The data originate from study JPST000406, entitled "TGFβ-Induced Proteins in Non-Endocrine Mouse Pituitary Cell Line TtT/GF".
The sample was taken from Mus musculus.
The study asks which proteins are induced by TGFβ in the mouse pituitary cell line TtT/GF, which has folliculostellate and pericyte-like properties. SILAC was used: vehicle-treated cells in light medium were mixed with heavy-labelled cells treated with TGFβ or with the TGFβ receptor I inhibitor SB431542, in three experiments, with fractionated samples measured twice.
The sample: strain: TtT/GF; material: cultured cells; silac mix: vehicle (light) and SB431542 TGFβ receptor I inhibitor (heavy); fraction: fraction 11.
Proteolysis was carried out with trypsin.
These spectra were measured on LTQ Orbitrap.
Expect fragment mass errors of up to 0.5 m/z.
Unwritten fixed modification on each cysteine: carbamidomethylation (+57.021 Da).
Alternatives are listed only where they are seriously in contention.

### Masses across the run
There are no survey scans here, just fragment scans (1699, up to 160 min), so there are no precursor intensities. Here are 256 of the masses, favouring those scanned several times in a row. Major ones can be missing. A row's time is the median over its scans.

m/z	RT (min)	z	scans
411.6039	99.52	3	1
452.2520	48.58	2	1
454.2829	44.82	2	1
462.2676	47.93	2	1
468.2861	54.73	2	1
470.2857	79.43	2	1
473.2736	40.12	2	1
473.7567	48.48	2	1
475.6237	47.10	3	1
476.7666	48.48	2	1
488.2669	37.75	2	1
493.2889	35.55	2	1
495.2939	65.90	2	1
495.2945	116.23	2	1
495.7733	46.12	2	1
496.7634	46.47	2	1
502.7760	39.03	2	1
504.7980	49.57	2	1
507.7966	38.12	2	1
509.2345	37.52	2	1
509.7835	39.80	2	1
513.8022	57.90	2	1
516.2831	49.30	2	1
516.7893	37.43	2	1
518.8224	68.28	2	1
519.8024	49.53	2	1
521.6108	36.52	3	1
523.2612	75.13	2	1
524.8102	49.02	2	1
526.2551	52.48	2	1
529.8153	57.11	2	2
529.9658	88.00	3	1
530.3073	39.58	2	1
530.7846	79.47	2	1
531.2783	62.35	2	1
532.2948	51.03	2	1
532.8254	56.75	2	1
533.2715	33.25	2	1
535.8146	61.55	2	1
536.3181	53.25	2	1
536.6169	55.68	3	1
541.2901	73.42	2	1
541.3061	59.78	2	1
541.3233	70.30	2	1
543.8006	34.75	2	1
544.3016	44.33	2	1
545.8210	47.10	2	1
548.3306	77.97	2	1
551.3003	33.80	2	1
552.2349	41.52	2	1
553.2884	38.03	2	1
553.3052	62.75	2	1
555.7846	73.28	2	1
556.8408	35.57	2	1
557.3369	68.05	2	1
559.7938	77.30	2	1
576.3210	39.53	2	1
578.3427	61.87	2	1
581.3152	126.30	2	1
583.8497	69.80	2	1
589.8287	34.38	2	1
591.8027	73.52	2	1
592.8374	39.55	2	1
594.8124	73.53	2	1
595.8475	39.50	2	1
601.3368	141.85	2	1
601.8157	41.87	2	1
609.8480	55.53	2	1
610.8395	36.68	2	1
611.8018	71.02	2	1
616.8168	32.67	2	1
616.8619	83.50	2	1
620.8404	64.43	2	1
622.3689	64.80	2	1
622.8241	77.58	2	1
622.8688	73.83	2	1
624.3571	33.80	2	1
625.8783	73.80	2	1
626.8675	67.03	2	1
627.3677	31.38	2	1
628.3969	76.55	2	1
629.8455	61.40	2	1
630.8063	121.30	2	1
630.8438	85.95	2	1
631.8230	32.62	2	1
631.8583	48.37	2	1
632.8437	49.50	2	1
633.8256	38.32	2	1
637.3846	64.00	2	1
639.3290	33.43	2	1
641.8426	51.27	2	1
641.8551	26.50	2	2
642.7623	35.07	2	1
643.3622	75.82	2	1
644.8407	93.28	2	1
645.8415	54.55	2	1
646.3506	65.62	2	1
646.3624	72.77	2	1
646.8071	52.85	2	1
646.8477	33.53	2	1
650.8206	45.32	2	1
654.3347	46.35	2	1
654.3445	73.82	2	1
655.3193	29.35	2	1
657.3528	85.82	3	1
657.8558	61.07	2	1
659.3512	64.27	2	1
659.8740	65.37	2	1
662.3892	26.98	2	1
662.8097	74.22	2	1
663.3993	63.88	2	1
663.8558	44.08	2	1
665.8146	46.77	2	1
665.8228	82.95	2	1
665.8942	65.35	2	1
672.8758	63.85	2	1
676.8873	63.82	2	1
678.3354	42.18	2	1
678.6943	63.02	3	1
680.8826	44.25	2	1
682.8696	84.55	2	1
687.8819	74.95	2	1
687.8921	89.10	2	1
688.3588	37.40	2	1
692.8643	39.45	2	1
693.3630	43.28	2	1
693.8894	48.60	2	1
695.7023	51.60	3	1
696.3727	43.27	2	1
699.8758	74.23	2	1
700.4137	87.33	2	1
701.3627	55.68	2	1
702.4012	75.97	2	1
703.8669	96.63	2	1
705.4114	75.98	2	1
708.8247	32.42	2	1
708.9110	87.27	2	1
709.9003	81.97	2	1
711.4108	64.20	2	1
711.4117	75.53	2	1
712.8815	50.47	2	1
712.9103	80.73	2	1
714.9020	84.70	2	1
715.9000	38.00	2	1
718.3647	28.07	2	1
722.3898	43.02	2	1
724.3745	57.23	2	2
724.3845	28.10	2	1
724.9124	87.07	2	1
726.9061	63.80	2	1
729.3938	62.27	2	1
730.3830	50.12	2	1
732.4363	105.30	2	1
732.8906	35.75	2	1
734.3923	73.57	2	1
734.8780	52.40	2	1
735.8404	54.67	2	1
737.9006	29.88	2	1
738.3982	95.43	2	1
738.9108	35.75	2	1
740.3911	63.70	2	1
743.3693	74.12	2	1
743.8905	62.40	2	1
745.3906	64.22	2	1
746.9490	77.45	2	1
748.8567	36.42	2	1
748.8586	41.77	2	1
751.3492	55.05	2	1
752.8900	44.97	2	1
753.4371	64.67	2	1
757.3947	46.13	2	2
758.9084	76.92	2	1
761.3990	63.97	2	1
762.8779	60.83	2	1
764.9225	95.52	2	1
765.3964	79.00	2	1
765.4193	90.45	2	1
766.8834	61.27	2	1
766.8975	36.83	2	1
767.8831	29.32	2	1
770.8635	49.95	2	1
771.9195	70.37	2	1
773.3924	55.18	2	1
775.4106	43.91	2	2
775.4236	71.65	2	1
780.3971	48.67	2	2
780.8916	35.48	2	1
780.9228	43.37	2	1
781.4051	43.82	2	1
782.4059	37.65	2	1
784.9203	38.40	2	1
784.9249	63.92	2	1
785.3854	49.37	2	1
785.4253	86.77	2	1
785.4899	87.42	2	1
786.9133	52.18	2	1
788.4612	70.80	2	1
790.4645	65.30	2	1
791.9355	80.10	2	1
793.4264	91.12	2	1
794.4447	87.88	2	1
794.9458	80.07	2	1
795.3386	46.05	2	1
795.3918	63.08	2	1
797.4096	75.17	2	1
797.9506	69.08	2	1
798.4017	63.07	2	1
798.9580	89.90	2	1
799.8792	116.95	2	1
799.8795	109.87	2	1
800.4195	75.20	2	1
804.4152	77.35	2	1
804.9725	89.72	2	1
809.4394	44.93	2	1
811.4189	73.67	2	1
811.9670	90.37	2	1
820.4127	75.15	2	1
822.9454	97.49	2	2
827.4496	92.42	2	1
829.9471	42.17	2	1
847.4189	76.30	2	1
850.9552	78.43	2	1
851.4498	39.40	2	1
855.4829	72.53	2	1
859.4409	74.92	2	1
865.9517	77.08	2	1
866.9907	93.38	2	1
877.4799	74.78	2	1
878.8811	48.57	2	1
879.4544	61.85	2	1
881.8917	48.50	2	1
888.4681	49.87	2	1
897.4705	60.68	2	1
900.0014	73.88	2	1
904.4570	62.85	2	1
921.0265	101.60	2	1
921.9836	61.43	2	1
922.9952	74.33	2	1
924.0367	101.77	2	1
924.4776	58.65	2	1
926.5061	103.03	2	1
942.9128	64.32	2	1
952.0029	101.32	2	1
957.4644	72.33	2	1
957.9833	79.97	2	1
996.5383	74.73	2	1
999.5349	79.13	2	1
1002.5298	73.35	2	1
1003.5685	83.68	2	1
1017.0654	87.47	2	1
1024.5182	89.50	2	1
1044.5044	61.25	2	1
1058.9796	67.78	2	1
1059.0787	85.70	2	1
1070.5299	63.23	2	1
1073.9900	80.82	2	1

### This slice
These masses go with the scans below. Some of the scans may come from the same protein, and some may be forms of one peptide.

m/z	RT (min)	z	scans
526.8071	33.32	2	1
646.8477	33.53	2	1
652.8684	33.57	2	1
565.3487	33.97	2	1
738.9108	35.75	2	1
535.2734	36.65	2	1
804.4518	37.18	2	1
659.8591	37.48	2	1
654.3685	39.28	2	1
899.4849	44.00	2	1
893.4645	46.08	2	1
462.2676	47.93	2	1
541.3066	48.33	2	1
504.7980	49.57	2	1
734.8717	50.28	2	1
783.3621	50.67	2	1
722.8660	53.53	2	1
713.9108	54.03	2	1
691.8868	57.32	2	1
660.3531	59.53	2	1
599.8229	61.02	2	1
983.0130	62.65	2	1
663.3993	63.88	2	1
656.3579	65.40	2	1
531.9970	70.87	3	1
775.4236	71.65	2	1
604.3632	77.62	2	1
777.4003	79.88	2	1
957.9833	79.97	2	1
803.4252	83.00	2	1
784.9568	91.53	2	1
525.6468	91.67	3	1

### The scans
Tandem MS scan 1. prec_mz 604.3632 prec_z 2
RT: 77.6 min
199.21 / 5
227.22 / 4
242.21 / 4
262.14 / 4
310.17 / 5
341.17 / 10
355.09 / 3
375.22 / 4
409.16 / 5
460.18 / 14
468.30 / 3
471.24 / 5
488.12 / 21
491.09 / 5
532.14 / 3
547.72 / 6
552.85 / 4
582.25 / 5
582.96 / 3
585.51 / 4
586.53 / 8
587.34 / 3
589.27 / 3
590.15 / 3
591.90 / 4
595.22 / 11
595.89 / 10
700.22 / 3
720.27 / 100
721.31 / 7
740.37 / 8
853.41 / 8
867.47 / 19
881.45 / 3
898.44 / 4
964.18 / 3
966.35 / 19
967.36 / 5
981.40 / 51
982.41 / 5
Proposed peptide: LLNFPTIVER(+6.02) [99%]
Interpreted peaks:
  310.17 y2
  409.16 y3
  720.27 y6
  867.47 y7
  981.40 y8
  547.72 y9²⁺
  227.22 b2
  341.17 b3
  488.12 b4
  898.44 b8
  471.24 b4-NH3
  881.45 b8-NH3
  199.21 a2
  460.18 a4
  595.22 parent-H2O²⁺
  721.31 y6 iso1
  982.41 y8 iso1

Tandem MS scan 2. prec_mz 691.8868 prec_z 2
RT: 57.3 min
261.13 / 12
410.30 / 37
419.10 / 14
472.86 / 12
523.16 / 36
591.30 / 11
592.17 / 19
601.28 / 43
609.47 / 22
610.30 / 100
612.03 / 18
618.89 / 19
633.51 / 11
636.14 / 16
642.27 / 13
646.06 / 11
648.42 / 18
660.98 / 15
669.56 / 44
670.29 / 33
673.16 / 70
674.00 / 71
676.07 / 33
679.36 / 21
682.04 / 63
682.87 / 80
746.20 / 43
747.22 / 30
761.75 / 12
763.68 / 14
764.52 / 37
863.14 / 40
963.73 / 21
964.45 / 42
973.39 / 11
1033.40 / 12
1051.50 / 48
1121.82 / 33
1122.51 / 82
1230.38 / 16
Proposed peptide: YPASTVQILGAEK(+6.02) [99%]
Interpreted peaks:
  410.30 y4
  523.16 y5
  636.14 y6
  764.52 y7
  964.45 y9
  1051.50 y10
  1122.51 y11
  610.30 y12²⁺
  261.13 b2
  419.10 b4
  973.39 b9
  1230.38 b12
  1033.40 y10-H2O
  682.87 parent-H2O²⁺

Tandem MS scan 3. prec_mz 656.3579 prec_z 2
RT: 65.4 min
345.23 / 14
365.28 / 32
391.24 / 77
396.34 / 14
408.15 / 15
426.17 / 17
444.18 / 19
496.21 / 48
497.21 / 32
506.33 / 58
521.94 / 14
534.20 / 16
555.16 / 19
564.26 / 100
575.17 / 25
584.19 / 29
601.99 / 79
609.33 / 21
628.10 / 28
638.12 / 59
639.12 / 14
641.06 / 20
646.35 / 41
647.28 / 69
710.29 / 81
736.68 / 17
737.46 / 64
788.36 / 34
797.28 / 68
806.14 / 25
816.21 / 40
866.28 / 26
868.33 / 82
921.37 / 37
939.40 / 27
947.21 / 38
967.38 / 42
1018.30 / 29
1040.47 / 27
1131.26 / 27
Proposed peptide: GTITAASGFDPLR(+6.02) [99%]
Interpreted peaks:
  391.24 y3
  506.33 y4
  710.29 y6
  797.28 y7
  868.33 y8
  939.40 y9
  1040.47 y10
  628.10 y12²⁺
  444.18 b5
  806.14 b9
  921.37 b10
  1018.30 b11
  1131.26 b12
  426.17 b5-H2O
  584.19 b7-H2O
  788.36 b9-H2O
  345.23 a4
  647.28 parent-H2O²⁺

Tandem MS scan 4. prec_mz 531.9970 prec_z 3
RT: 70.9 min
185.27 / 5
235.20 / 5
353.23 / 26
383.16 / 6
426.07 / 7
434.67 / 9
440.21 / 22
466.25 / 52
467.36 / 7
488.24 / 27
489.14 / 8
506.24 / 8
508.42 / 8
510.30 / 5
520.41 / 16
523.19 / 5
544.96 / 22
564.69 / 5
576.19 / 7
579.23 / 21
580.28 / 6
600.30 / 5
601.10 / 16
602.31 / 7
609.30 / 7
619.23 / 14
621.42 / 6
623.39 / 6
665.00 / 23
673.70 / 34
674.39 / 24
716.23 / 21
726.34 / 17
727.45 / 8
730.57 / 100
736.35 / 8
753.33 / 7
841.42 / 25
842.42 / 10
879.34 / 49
Proposed peptide: K(+6.02)IEEIK(+6.02)DFLLTAR(+6.02) [99%]
Interpreted peaks:
  353.23 y3
  466.25 y4
  579.23 y5
  726.34 y6
  841.42 y7
  544.96 y9²⁺
  609.30 y10²⁺
  673.70 y11²⁺
  730.57 y12²⁺
  506.24 b4
  619.23 b5
  753.33 b6
  434.67 b7²⁺
  508.42 b8²⁺
  564.69 b9²⁺
  621.42 b10²⁺
  235.20 y2-NH3
  600.30 y10-H2O²⁺
  665.00 y11-H2O²⁺
  488.24 y8²⁺ or b4-H2O
  467.36 y4 iso1
  580.28 y5 iso1
  727.45 y6 iso1
  842.42 y7 iso1

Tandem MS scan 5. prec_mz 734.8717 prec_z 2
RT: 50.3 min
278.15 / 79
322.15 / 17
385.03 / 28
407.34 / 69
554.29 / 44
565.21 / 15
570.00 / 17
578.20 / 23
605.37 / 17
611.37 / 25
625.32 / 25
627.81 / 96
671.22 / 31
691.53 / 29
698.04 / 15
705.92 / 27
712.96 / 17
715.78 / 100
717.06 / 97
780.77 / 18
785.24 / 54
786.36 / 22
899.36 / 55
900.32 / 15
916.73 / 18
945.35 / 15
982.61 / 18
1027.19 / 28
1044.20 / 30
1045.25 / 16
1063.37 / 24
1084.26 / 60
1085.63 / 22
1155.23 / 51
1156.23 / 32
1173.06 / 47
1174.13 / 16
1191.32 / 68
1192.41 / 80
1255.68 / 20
Proposed peptide: ITVAGQNCAFEPR(+6.02) [99%]
Interpreted peaks:
  278.15 y2
  407.34 y3
  554.29 y4
  625.32 y5
  785.24 y6
  899.36 y7
  1027.19 y8
  1084.26 y9
  1155.23 y10
  578.20 y10²⁺
  627.81 y11²⁺
  385.03 b4
  1191.32 b11
  786.36 y6 iso1
  900.32 y7 iso1
  1156.23 y10 iso1

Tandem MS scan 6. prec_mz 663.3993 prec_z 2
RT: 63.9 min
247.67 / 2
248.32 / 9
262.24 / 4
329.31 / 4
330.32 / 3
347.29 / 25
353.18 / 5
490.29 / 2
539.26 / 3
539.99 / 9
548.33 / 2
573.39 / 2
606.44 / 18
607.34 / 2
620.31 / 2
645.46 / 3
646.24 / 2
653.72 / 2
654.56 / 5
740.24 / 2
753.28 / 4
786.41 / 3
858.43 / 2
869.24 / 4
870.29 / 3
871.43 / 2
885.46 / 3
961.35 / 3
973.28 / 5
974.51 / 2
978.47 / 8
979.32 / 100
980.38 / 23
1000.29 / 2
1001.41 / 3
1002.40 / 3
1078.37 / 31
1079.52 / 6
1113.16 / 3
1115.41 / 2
Proposed peptide: LK(+6.02)VPEWVDTVK(+6.02) [99%]
Interpreted peaks:
  353.18 y3
  753.28 y6
  979.32 y8
  1078.37 y9
  539.99 y9²⁺
  606.44 y10²⁺
  248.32 b2
  347.29 b3
  858.43 b7
  973.28 b8
  961.35 y8-H2O
  329.31 b3-H2O
  980.38 y8 iso1
  1079.52 y9 iso1

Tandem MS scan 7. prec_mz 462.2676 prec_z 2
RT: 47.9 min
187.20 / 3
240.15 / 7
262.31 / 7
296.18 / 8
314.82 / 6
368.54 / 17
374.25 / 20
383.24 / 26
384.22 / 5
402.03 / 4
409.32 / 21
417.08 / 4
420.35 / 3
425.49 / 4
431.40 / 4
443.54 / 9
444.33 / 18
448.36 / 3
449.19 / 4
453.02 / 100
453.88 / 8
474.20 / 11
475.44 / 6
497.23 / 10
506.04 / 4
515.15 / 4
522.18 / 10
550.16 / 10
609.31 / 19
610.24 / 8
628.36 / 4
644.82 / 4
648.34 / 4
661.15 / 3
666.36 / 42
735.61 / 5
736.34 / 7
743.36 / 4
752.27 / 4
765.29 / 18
Proposed peptide: GTVGSILDR(+6.02) [99%]
Interpreted peaks:
  296.18 y2
  409.32 y3
  522.18 y4
  609.31 y5
  666.36 y6
  765.29 y7
  383.24 y7²⁺
  402.03 b5
  515.15 b6
  628.36 b7
  743.36 b8
  648.34 y6-H2O
  240.15 b3-H2O
  497.23 b6-H2O
  374.25 y7-H2O²⁺ or a5
  453.02 parent-H2O²⁺

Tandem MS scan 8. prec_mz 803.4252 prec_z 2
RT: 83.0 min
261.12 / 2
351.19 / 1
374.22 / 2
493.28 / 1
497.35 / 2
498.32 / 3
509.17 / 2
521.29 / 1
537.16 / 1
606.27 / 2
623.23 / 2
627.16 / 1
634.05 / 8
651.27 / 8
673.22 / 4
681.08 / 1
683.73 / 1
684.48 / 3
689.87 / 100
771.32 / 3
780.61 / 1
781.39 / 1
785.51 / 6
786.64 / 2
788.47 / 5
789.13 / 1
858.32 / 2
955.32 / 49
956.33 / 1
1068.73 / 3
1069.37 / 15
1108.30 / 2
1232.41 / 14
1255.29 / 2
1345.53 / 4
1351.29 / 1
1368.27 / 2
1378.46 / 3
Proposed peptide: LFIYNPSSGEFLGR(+6.02) [99%]
Interpreted peaks:
  498.32 y4
  627.16 y5
  684.48 y6
  771.32 y7
  858.32 y8
  955.32 y9
  1069.37 y10
  1232.41 y11
  1345.53 y12
  673.22 y12²⁺
  651.27 b5
  634.05 b5-NH3
  956.33 y9 iso1

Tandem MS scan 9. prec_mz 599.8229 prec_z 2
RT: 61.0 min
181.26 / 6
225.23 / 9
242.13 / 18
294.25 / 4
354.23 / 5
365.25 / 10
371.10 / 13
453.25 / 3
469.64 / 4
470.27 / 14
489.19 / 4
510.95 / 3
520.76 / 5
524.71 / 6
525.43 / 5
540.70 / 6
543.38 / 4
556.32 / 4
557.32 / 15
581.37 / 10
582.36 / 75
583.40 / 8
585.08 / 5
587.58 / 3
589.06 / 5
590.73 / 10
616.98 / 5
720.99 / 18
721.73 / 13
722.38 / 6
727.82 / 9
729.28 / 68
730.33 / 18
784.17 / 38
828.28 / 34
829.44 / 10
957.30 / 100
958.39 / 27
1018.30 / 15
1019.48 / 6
Proposed peptide: LQEVFGCAIR(+6.02) [99%]
Interpreted peaks:
  181.26 y1
  294.25 y2
  365.25 y3
  525.43 y4
  582.36 y5
  729.28 y6
  828.28 y7
  957.30 y8
  543.38 y9²⁺
  242.13 b2
  371.10 b3
  470.27 b4
  1018.30 b9
  225.23 b2-NH3
  354.23 b3-NH3
  453.25 b4-NH3
  590.73 parent-H2O²⁺
  583.40 y5 iso1
  730.33 y6 iso1
  829.44 y7 iso1
  958.39 y8 iso1
  1019.48 b9 iso1

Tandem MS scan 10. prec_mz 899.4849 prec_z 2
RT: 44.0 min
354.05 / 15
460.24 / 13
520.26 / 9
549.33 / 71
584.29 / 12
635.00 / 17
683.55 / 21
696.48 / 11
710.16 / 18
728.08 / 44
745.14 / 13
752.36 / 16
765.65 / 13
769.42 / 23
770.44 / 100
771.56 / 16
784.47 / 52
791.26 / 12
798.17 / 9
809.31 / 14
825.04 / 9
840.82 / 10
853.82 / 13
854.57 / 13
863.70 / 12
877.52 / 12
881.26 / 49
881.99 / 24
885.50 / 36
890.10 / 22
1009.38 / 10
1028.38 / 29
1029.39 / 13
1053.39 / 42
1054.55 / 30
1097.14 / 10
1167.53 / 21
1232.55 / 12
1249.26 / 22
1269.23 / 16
Proposed peptide: VMLGETNPADSK(+6.02)PGTIR(+6.02) [99%]
Interpreted peaks:
  549.33 y5
  683.55 y6
  770.44 y7
  885.50 y8
  1053.39 y10
  1167.53 y11
  584.29 y11²⁺
  635.00 y12²⁺
  728.08 y14²⁺
  784.47 y15²⁺
  745.14 b7
  1028.38 b10
  752.36 y7-H2O
  1232.55 b12-NH3
  771.56 y7 iso1
  1029.39 b10 iso1
  1054.55 y10 iso1

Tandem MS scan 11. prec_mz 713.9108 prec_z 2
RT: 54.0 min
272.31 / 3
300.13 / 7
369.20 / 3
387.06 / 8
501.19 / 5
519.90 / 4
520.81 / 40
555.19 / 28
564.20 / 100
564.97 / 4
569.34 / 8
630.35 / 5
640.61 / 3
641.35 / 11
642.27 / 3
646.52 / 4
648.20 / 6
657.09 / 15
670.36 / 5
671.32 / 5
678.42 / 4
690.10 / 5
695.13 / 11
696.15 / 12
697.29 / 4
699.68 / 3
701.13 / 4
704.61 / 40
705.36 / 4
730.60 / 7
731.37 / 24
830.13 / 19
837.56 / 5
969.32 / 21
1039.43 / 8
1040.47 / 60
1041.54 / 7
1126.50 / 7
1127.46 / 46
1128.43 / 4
Proposed peptide: IWSPLVTEEGK(+6.02)R(+6.02) [99%]
Interpreted peaks:
  501.19 y4
  630.35 y5
  731.37 y6
  830.13 y7
  1040.47 y9
  520.81 y9²⁺
  1127.46 y10
  564.20 y10²⁺
  657.09 y11²⁺
  300.13 b2
  387.06 b3
  696.15 b6
  555.19 y10-H2O²⁺
  369.20 b3-H2O
  678.42 b6-H2O
  569.34 a5
  704.61 parent-H2O²⁺
  697.29 b6 iso1
  1041.54 y9 iso1
  1128.43 y10 iso1

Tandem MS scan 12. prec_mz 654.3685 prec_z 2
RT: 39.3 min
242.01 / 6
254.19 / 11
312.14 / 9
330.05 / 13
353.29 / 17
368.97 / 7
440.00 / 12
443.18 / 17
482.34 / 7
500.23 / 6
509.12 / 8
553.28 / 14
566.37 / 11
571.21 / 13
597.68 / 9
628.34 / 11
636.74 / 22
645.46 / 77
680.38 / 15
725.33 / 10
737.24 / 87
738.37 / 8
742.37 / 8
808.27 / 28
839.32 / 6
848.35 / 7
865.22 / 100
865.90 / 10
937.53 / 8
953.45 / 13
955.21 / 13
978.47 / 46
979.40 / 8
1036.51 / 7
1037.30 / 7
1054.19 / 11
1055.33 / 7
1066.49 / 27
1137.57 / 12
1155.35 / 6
Proposed peptide: ISELGAGNGGVVTK(+6.02) [99%]
Interpreted peaks:
  254.19 y2
  353.29 y3
  509.12 y5
  566.37 y6
  680.38 y7
  737.24 y8
  808.27 y9
  865.22 y10
  978.47 y11
  597.68 y13²⁺
  330.05 b3
  443.18 b4
  500.23 b5
  571.21 b6
  628.34 b7
  742.37 b8
  955.21 b11
  1155.35 b13
  848.35 y10-NH3
  312.14 b3-H2O
  482.34 b5-H2O
  553.28 b6-H2O
  725.33 b8-NH3
  839.32 b10-NH3
  937.53 b11-H2O
  1036.51 b12-H2O
  1137.57 b13-H2O
  645.46 parent-H2O²⁺
  738.37 y8 iso1
  979.40 y11 iso1

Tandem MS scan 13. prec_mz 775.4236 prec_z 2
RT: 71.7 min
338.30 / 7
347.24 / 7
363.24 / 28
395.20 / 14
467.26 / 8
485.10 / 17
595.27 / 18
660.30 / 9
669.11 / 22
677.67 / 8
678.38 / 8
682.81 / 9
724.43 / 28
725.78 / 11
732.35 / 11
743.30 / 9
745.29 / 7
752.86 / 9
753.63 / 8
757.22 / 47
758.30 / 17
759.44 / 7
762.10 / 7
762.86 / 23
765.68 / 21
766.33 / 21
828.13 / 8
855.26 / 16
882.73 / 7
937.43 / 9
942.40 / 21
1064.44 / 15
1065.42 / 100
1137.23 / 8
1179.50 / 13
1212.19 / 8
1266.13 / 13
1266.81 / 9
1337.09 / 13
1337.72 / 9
Proposed peptide: VLASNPIMESIGNAK(+6.02) [99%]
Interpreted peaks:
  338.30 y3
  395.20 y4
  595.27 y6
  724.43 y7
  855.26 y8
  1065.42 y10
  1179.50 y11
  1337.72 y13
  669.11 y13²⁺
  725.78 y14²⁺
  485.10 b5
  660.30 y13-H2O²⁺
  467.26 b5-H2O
  678.38 b7-NH3
  937.43 b9-H2O
  766.33 parent-H2O²⁺

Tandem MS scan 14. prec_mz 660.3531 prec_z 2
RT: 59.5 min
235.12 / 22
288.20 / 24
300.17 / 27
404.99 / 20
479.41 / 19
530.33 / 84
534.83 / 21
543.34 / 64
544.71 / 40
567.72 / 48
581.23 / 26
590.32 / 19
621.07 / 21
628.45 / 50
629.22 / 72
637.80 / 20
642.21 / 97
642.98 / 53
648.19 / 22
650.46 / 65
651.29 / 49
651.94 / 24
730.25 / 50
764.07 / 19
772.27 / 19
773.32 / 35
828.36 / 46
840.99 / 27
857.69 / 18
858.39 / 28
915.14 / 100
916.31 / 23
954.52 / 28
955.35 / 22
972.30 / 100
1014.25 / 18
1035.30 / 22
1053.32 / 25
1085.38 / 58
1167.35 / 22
Proposed peptide: GTFVSGEYLVNK(+6.02) [99%]
Interpreted peaks:
  479.41 y4
  642.21 y5
  828.36 y7
  915.14 y8
  1014.25 y9
  581.23 y10²⁺
  404.99 b4
  840.99 b8
  954.52 b9
  1053.32 b10
  1167.35 b11
  1035.30 b10-H2O
  916.31 y8 iso1
  955.35 b9 iso1

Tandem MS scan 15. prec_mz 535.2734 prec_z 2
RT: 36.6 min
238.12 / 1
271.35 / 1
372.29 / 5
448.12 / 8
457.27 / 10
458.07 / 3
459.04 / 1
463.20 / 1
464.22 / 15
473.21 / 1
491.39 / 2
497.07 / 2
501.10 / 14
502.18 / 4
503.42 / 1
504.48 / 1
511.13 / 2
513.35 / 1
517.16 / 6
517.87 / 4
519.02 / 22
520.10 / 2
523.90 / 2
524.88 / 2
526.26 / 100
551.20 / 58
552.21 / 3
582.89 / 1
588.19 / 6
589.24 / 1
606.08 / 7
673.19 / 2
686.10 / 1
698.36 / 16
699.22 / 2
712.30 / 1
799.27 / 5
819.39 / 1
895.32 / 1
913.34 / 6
Proposed peptide: GVNTFSPEGR(+6.02) [99%]
Interpreted peaks:
  464.22 y4
  551.20 y5
  698.36 y6
  799.27 y7
  913.34 y8
  457.27 y8²⁺
  372.29 b4
  519.02 b5
  606.08 b6
  448.12 y8-H2O²⁺
  501.10 b5-H2O
  588.19 b6-H2O
  526.26 parent-H2O²⁺
  520.10 b5 iso1
  552.21 y5 iso1
  699.22 y6 iso1

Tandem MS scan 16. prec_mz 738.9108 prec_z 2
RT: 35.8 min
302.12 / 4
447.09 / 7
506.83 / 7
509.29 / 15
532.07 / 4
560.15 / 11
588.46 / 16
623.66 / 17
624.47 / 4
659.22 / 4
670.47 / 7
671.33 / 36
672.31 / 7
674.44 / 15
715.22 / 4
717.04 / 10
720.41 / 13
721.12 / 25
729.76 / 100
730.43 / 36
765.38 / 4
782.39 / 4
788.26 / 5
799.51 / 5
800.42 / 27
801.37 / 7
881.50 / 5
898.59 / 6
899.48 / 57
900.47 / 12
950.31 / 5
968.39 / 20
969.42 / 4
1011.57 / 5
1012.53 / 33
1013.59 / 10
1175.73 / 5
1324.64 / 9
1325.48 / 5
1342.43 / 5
Proposed peptide: ETAYIVER(+6.02)PSTAK(+6.02) [99%]
Interpreted peaks:
  509.29 y5
  671.33 y6
  800.42 y7
  899.48 y8
  1012.53 y9
  506.83 y9²⁺
  1175.73 y10
  588.46 y10²⁺
  623.66 y11²⁺
  674.44 y12²⁺
  302.12 b3
  968.39 b8
  1324.64 b12
  782.39 y7-H2O
  881.50 y8-H2O
  447.09 b4-H2O
  560.15 b5-H2O
  659.22 b6-H2O
  788.26 b7-H2O
  950.31 b8-H2O
  729.76 parent-H2O²⁺
  672.31 y6 iso1
  801.37 y7 iso1
  900.47 y8 iso1
  969.42 b8 iso1
  1013.59 y9 iso1
  1325.48 b12 iso1

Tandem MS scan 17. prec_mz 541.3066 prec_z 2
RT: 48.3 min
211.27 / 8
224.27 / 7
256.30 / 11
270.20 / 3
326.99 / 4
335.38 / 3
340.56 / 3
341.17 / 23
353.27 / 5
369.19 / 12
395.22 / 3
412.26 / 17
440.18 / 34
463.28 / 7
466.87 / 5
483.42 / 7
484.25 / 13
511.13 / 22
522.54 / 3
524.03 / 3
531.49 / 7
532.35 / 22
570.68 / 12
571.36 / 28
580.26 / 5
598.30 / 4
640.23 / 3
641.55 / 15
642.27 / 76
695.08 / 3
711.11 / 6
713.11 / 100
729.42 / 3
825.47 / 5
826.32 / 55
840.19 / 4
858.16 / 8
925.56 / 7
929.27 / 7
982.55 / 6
Proposed peptide: VGVLAASMEAK(+6.02) [99%]
Interpreted peaks:
  224.27 y2
  353.27 y3
  484.25 y4
  571.36 y5
  642.27 y6
  713.11 y7
  826.32 y8
  925.56 y9
  463.28 y9²⁺
  982.55 y10
  256.30 b3
  369.19 b4
  440.18 b5
  511.13 b6
  598.30 b7
  729.42 b8
  858.16 b9
  929.27 b10
  580.26 b7-H2O
  341.17 a4
  412.26 a5
  532.35 parent-H2O²⁺

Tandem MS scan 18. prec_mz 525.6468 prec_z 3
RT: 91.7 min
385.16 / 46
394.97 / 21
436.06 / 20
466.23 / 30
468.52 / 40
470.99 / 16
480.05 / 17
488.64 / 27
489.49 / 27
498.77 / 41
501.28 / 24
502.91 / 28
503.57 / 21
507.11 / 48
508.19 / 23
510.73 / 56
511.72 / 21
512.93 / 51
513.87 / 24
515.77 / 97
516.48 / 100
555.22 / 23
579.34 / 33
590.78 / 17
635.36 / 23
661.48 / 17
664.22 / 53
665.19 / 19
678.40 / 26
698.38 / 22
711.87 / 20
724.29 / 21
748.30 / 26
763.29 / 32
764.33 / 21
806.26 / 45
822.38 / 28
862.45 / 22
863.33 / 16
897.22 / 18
Proposed peptide: LASQANIAQVLAELK(+6.02) [90%]
Interpreted peaks:
  466.23 y4
  579.34 y5
  678.40 y6
  806.26 y7
  698.38 b7
  385.16 b8²⁺
  498.77 b10²⁺
  555.22 b11²⁺
  590.78 b12²⁺
  711.87 b14²⁺

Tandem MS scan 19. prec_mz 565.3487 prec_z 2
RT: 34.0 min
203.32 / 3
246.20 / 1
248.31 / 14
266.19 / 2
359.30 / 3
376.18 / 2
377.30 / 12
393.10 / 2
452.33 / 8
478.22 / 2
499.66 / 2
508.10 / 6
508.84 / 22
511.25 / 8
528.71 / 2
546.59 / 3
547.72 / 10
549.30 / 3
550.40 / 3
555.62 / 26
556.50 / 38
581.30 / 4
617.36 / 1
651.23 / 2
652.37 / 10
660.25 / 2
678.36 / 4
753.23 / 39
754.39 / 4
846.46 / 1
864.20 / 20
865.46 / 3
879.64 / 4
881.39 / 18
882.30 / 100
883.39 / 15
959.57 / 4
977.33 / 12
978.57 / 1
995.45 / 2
Proposed peptide: LK(+6.02)ETAESVLK(+6.02) [99%]
Interpreted peaks:
  266.19 y2
  452.33 y4
  581.30 y5
  652.37 y6
  753.23 y7
  882.30 y8
  508.84 y9²⁺
  248.31 b2
  377.30 b3
  478.22 b4
  549.30 b5
  678.36 b6
  864.20 b8
  977.33 b9
  865.46 y8-NH3
  359.30 b3-H2O
  846.46 b8-H2O
  959.57 b9-H2O
  556.50 parent-H2O²⁺
  754.39 y7 iso1
  883.39 y8 iso1

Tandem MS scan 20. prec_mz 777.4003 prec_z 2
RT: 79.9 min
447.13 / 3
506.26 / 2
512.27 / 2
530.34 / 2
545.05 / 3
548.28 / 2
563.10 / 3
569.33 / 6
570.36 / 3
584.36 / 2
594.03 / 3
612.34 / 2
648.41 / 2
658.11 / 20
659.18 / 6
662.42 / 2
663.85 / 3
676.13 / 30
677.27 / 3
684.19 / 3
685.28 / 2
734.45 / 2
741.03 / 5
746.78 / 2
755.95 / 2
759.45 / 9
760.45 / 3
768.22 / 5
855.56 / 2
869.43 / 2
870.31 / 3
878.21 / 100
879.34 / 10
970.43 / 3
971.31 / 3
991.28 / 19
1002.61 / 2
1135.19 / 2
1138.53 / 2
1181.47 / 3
Proposed peptide: VTQSFLPPGWEMR(+6.02) [85%]
Interpreted peaks:
  684.19 y5
  878.21 y7
  991.28 y8
  1138.53 y9
  563.10 b5
  676.13 b6
  870.31 b8
  545.05 b5-H2O
  658.11 b6-H2O
  768.22 parent-H2O²⁺
  879.34 y7 iso1

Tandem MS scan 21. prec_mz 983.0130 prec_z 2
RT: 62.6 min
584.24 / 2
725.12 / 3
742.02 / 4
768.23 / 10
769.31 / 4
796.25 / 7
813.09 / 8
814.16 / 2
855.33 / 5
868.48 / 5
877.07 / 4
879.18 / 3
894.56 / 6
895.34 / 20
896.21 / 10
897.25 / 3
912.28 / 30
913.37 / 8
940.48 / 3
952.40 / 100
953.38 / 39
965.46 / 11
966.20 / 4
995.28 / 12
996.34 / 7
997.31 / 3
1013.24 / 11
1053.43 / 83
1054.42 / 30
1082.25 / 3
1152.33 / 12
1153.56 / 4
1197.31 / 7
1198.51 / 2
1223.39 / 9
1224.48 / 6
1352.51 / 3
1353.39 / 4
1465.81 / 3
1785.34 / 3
Proposed peptide: VNQSALEAVTPSPSFQQR(+6.02) [99%]
Interpreted peaks:
  584.24 y4
  768.23 y6
  855.33 y7
  952.40 y8
  1053.43 y9
  1152.33 y10
  1223.39 y11
  1352.51 y12
  742.02 b7
  813.09 b8
  912.28 b9
  1013.24 b10
  1197.31 b12
  725.12 b7-NH3
  796.25 b8-NH3
  895.34 b9-NH3
  995.28 b10-H2O
  1353.39 a14
  769.31 y6 iso1
  814.16 b8 iso1
  896.21 b9-NH3 iso1
  913.37 b9 iso1
  953.38 y8 iso1
  1054.42 y9 iso1
  1224.48 y11 iso1

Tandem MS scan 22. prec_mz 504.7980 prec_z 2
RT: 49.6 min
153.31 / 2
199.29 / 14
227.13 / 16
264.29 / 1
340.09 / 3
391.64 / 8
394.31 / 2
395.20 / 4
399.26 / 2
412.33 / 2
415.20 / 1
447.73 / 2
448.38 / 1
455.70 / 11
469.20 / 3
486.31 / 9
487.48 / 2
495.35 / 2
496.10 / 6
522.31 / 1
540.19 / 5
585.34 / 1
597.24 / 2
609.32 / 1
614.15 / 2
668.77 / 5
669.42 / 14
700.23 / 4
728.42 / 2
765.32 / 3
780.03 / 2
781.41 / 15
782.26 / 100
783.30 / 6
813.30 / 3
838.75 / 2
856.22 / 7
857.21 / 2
Proposed peptide: LILEQMQK(+6.02) [99%]
Interpreted peaks:
  412.33 y3
  540.19 y4
  669.42 y5
  782.26 y6
  391.64 y6²⁺
  227.13 b2
  340.09 b3
  469.20 b4
  597.24 b5
  856.22 b7
  395.20 y3-NH3
  765.32 y6-NH3
  199.29 a2
  700.23 a6
  783.30 y6 iso1
  857.21 b7 iso1

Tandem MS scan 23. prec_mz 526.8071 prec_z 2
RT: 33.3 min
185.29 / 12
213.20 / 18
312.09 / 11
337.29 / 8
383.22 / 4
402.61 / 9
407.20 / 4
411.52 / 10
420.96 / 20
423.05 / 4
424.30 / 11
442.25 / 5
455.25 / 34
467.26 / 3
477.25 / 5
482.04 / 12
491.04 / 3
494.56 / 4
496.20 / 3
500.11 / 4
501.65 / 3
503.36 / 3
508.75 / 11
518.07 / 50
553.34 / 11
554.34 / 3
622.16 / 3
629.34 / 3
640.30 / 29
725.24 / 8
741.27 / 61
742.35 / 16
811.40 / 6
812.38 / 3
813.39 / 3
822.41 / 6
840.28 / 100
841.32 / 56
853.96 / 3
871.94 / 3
Proposed peptide: VIVTSESGVR(+6.02) [99%]
Interpreted peaks:
  337.29 y3
  424.30 y4
  553.34 y5
  640.30 y6
  741.27 y7
  840.28 y8
  420.96 y8²⁺
  477.25 y9²⁺
  213.20 b2
  312.09 b3
  500.11 b5
  629.34 b6
  407.20 y4-NH3
  822.41 y8-H2O
  185.29 a2
  518.07 parent-H2O²⁺
  554.34 y5 iso1
  742.35 y7 iso1
  841.32 y8 iso1

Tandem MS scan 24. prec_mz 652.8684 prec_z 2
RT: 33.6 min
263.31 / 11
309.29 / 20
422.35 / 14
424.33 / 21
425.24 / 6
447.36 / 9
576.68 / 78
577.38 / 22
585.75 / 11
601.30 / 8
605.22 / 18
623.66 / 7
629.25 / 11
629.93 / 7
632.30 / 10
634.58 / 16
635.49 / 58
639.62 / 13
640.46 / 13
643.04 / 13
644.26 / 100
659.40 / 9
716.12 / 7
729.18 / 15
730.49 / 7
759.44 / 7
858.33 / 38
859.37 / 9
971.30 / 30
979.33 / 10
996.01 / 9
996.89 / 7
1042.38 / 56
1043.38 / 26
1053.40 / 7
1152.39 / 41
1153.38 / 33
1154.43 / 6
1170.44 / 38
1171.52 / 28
Proposed peptide: K(+6.02)QALEQYEGVK(+6.02) [99%]
Interpreted peaks:
  309.29 y3
  601.30 y5
  729.18 y6
  858.33 y7
  971.30 y8
  1042.38 y9
  1170.44 y10
  585.75 y10²⁺
  447.36 b4
  1053.40 b9
  1152.39 b10
  979.33 b8-NH3
  576.68 b10²⁺ or y10-H2O²⁺
  859.37 y7 iso1
  1043.38 y9 iso1
  1153.38 b10 iso1
  1171.52 y10 iso1

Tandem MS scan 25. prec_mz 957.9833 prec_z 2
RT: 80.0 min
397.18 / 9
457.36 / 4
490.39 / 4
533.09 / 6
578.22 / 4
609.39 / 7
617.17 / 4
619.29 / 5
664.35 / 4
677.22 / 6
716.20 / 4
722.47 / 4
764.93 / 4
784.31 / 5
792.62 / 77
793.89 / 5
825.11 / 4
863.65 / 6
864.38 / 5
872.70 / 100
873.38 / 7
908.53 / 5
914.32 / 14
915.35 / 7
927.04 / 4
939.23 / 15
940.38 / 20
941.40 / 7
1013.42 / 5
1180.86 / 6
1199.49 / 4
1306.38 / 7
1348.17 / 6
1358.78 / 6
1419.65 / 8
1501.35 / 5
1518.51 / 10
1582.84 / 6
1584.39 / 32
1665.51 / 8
Proposed peptide: VACPQCNAEYLIVFPK(+6.02) [99%]
Interpreted peaks:
  397.18 y3
  609.39 y5
  722.47 y6
  1199.49 y10
  1584.39 y13
  792.62 y13²⁺
  872.70 y14²⁺
  908.53 y15²⁺
  716.20 b6
  1306.38 b11
  1419.65 b12
  1518.51 b13
  1665.51 b14
  1013.42 b9-NH3

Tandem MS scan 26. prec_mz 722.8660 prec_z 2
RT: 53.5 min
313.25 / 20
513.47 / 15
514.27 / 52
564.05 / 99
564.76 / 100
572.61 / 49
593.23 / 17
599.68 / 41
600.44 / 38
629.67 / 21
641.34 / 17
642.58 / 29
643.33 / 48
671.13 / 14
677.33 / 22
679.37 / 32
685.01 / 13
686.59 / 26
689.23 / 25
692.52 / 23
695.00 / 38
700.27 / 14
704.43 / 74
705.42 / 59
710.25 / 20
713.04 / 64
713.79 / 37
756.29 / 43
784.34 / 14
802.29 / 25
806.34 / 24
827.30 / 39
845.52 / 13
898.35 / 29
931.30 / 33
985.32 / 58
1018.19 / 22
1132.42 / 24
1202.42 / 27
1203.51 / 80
Proposed peptide: LQAFSAAIESCNK(+6.02) [99%]
Interpreted peaks:
  514.27 y4
  643.33 y5
  756.29 y6
  827.30 y7
  898.35 y8
  985.32 y9
  1132.42 y10
  1203.51 y11
  313.25 b3
  689.23 b7
  802.29 b8
  931.30 b9
  1018.19 b10
  593.23 y11-H2O²⁺
  671.13 b7-H2O
  784.34 b8-H2O
  713.79 parent-H2O²⁺

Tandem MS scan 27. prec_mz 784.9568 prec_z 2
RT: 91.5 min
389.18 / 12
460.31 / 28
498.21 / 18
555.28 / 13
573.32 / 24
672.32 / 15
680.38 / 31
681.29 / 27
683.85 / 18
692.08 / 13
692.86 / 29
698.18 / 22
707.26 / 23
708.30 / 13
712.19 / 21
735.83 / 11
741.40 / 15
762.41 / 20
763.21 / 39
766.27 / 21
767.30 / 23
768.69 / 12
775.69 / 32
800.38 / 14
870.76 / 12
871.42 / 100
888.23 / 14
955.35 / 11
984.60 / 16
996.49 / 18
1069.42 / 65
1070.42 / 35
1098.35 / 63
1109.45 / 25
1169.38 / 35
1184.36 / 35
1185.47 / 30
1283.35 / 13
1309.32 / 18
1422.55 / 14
Compared with scan 18, this peptide measures about 6.02 Da lighter. Shared peaks include that scan's b7. Shifted by that mass: scan 18's y4 to 460.31, y5 to 573.32, y6 to 672.32, y7 to 800.38.
Proposed peptide: LASQANIAQVLAELK [99%]
Interpreted peaks:
  389.18 y3
  460.31 y4
  573.32 y5
  672.32 y6
  800.38 y7
  871.42 y8
  984.60 y9
  1098.35 y10
  1169.38 y11
  692.86 y13²⁺
  698.18 b7
  996.49 b10
  1109.45 b11
  1309.32 b13
  1422.55 b14
  555.28 y5-H2O
  683.85 y13-H2O²⁺
  775.69 parent-H2O²⁺

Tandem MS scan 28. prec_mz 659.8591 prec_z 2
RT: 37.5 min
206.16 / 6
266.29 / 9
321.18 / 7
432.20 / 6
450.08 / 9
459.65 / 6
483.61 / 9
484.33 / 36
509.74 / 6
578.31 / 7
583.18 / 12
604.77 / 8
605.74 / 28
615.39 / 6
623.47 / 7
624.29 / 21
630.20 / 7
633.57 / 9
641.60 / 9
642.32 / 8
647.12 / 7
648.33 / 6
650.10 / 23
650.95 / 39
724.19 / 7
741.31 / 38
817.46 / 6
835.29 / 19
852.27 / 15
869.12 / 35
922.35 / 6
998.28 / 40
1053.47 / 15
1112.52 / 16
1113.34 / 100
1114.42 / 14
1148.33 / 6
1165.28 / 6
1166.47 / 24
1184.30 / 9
Proposed peptide: AK(+6.02)DEQSAVSMLK(+6.02) [99%]
Interpreted peaks:
  266.29 y2
  484.33 y4
  583.18 y5
  741.31 y7
  869.12 y8
  998.28 y9
  1113.34 y10
  624.29 y11²⁺
  206.16 b2
  321.18 b3
  450.08 b4
  578.31 b5
  835.29 b8
  922.35 b9
  1053.47 b10
  1166.47 b11
  724.19 y7-NH3
  852.27 y8-NH3
  615.39 y11-H2O²⁺
  432.20 b4-H2O
  647.12 b6-H2O
  817.46 b8-H2O
  1148.33 b11-H2O
  650.95 parent-H2O²⁺
  1114.42 y10 iso1

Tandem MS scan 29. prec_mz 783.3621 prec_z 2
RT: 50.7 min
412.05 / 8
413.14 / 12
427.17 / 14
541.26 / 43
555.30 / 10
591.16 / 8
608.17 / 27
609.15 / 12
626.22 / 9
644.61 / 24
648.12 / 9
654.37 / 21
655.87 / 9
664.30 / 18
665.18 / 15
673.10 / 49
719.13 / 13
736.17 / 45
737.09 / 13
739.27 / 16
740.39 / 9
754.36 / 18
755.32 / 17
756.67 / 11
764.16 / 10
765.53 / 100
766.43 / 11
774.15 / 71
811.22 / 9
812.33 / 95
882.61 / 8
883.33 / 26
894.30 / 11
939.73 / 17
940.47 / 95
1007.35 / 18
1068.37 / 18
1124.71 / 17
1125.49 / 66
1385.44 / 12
Proposed peptide: GYGYGQGAGTLNMDR(+6.02) [99%]
Interpreted peaks:
  427.17 y3
  541.26 y4
  654.37 y5
  812.33 y7
  883.33 y8
  940.47 y9
  1068.37 y10
  1125.49 y11
  673.10 y13²⁺
  626.22 b6
  754.36 b8
  811.22 b9
  1385.44 b14
  608.17 b6-H2O
  736.17 b8-H2O
  894.30 b10-H2O
  1007.35 b11-H2O
  413.14 a4
  774.15 parent-H2O²⁺
  737.09 b8-H2O iso1

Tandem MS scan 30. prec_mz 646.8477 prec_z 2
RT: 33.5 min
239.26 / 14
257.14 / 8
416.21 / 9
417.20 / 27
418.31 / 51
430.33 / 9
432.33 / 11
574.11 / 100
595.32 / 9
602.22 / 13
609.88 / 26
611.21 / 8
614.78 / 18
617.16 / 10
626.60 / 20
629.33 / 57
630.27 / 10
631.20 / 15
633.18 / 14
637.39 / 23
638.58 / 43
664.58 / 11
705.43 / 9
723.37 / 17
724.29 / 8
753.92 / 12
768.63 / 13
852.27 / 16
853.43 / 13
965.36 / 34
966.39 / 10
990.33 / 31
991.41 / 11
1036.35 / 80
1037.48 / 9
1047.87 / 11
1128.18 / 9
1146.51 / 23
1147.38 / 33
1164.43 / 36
Proposed peptide: KQALEQYEGVK [99%]
Interpreted peaks:
  595.32 y5
  723.37 y6
  852.27 y7
  965.36 y8
  1036.35 y9
  1164.43 y10
  257.14 b2
  990.33 b8
  1146.51 b10
  638.58 parent-NH3²⁺
  724.29 y6 iso1
  966.39 y8 iso1
  991.41 b8 iso1
  1037.48 y9 iso1

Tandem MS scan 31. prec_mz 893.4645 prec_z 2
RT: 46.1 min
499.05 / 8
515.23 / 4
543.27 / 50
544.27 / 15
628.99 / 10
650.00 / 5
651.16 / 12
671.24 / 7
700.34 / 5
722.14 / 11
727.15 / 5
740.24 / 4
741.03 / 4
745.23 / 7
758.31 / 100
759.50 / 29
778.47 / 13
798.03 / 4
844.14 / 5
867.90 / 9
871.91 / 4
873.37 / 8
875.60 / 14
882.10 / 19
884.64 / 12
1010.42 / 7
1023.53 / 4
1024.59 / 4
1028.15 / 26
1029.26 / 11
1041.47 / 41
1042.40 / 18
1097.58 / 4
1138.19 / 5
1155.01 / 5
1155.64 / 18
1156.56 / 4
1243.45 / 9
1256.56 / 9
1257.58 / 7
Relative to scan 10, the neutral mass is about 12.04 Da lighter. Recurring here: that scan's b7. Moved by the same mass: scan 10's y6 to 671.24, y7 to 758.31, y8 to 873.37, y10 to 1041.47, y11 to 1155.64.
Proposed peptide: VMLGETNPADSKPGTIR [99%]
Interpreted peaks:
  543.27 y5
  671.24 y6
  758.31 y7
  873.37 y8
  1041.47 y10
  1155.64 y11
  1256.56 y12
  628.99 y12²⁺
  778.47 y15²⁺
  745.23 b7
  1243.45 b12
  740.24 y7-H2O
  1023.53 y10-H2O
  727.15 b7-H2O
  1010.42 b10-H2O
  884.64 parent-H2O²⁺
  544.27 y5 iso1
  759.50 y7 iso1
  1042.40 y10 iso1
  1156.56 y11 iso1
  1257.58 y12 iso1

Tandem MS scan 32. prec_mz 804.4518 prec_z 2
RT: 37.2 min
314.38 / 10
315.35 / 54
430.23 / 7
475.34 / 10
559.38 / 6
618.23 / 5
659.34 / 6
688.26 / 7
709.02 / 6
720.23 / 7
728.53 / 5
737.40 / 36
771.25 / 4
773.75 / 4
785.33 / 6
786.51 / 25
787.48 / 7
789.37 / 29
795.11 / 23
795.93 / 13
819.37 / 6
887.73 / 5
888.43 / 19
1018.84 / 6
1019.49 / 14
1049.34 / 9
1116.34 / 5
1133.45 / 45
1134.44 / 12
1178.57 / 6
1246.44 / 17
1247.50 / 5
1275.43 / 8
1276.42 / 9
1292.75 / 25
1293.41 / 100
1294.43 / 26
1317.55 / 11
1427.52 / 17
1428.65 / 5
Proposed peptide: K(+6.02)GVAINMVTEEDK(+6.02)R(+6.02) [99%]
Interpreted peaks:
  315.35 y2
  430.23 y3
  559.38 y4
  688.26 y5
  789.37 y6
  888.43 y7
  1019.49 y8
  1133.45 y9
  1246.44 y10
  1317.55 y11
  659.34 y11²⁺
  709.02 y12²⁺
  737.40 y13²⁺
  475.34 b5
  720.23 b7
  819.37 b8
  1049.34 b10
  1178.57 b11
  1293.41 b12
  1427.52 b13
  771.25 y6-H2O
  1116.34 y9-NH3
  728.53 y13-H2O²⁺
  1275.43 b12-H2O
  1276.42 b12-NH3
  795.11 parent-H2O²⁺
  1134.44 y9 iso1
  1247.50 y10 iso1
  1294.43 b12 iso1
  1428.65 b13 iso1

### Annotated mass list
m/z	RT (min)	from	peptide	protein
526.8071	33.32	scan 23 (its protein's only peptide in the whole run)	VIVTSESGVR(+6.02)	Ttll12 (rests on one peptide)
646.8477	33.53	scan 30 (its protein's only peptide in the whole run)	KQALEQYEGVK	Swap70 (rests on one peptide)
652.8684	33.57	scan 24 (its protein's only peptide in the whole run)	K(+6.02)QALEQYEGVK(+6.02)	Swap70 (rests on one peptide)
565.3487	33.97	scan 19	LK(+6.02)ETAESVLK(+6.02)	Hspa4
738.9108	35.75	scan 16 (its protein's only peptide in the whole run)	ETAYIVER(+6.02)PSTAK(+6.02)	Bclaf1 (rests on one peptide)
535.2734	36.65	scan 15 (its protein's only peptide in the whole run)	GVNTFSPEGR(+6.02)	Psma5 (rests on one peptide)
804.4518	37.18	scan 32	K(+6.02)GVAINMVTEEDK(+6.02)R(+6.02)	Eif4a1
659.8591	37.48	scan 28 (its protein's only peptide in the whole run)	AK(+6.02)DEQSAVSMLK(+6.02)	Sptbn1 (rests on one peptide)
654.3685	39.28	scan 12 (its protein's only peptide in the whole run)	ISELGAGNGGVVTK(+6.02)	Map2k2 (rests on one peptide)
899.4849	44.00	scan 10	VMLGETNPADSK(+6.02)PGTIR(+6.02)	Nme1 (or a close relative)
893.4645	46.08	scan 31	VMLGETNPADSKPGTIR	Nme1 (or a close relative)
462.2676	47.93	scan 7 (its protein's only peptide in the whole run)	GTVGSILDR(+6.02)	Abce1 (rests on one peptide)
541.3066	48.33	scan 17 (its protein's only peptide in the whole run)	VGVLAASMEAK(+6.02)	Lima1 (rests on one peptide)
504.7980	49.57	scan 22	LILEQMQK(+6.02)	Stip1
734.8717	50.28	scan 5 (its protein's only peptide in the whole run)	ITVAGQNCAFEPR(+6.02)	Plxnb2 (rests on one peptide)
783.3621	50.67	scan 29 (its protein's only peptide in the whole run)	GYGYGQGAGTLNMDR(+6.02)	Csrp2 (rests on one peptide)
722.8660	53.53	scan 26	LQAFSAAIESCNK(+6.02)	Fkbp4
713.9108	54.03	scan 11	IWSPLVTEEGK(+6.02)R(+6.02)	Pdlim1
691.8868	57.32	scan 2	YPASTVQILGAEK(+6.02)	Nop56
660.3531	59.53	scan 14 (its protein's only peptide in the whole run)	GTFVSGEYLVNK(+6.02)	Ifi204 (rests on one peptide)
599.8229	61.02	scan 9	LQEVFGCAIR(+6.02)	Rars1
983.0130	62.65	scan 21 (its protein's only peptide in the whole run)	VNQSALEAVTPSPSFQQR(+6.02)	Appl1 (rests on one peptide)
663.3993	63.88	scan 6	LK(+6.02)VPEWVDTVK(+6.02)	Rps19
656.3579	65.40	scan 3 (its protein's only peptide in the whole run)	GTITAASGFDPLR(+6.02)	Anxa11 (rests on one peptide)
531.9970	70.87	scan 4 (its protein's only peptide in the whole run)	K(+6.02)IEEIK(+6.02)DFLLTAR(+6.02)	Rpl38 (rests on one peptide)
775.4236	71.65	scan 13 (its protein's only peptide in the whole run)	VLASNPIMESIGNAK(+6.02)	Myo5a (rests on one peptide)
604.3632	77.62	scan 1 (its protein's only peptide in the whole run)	LLNFPTIVER(+6.02)	Get3 (rests on one peptide)
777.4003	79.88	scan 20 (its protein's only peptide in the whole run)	VTQSFLPPGWEMR(+6.02)	Nedd4l (rests on one peptide)
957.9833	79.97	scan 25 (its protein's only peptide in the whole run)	VACPQCNAEYLIVFPK(+6.02)	Marchf5 (rests on one peptide)
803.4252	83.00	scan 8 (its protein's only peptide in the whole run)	LFIYNPSSGEFLGR(+6.02)	Atp1b3 (rests on one peptide)
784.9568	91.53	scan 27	LASQANIAQVLAELK	Ap2b1 (or a close relative)
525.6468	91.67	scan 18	LASQANIAQVLAELK(+6.02)	Ap2b1 (or a close relative)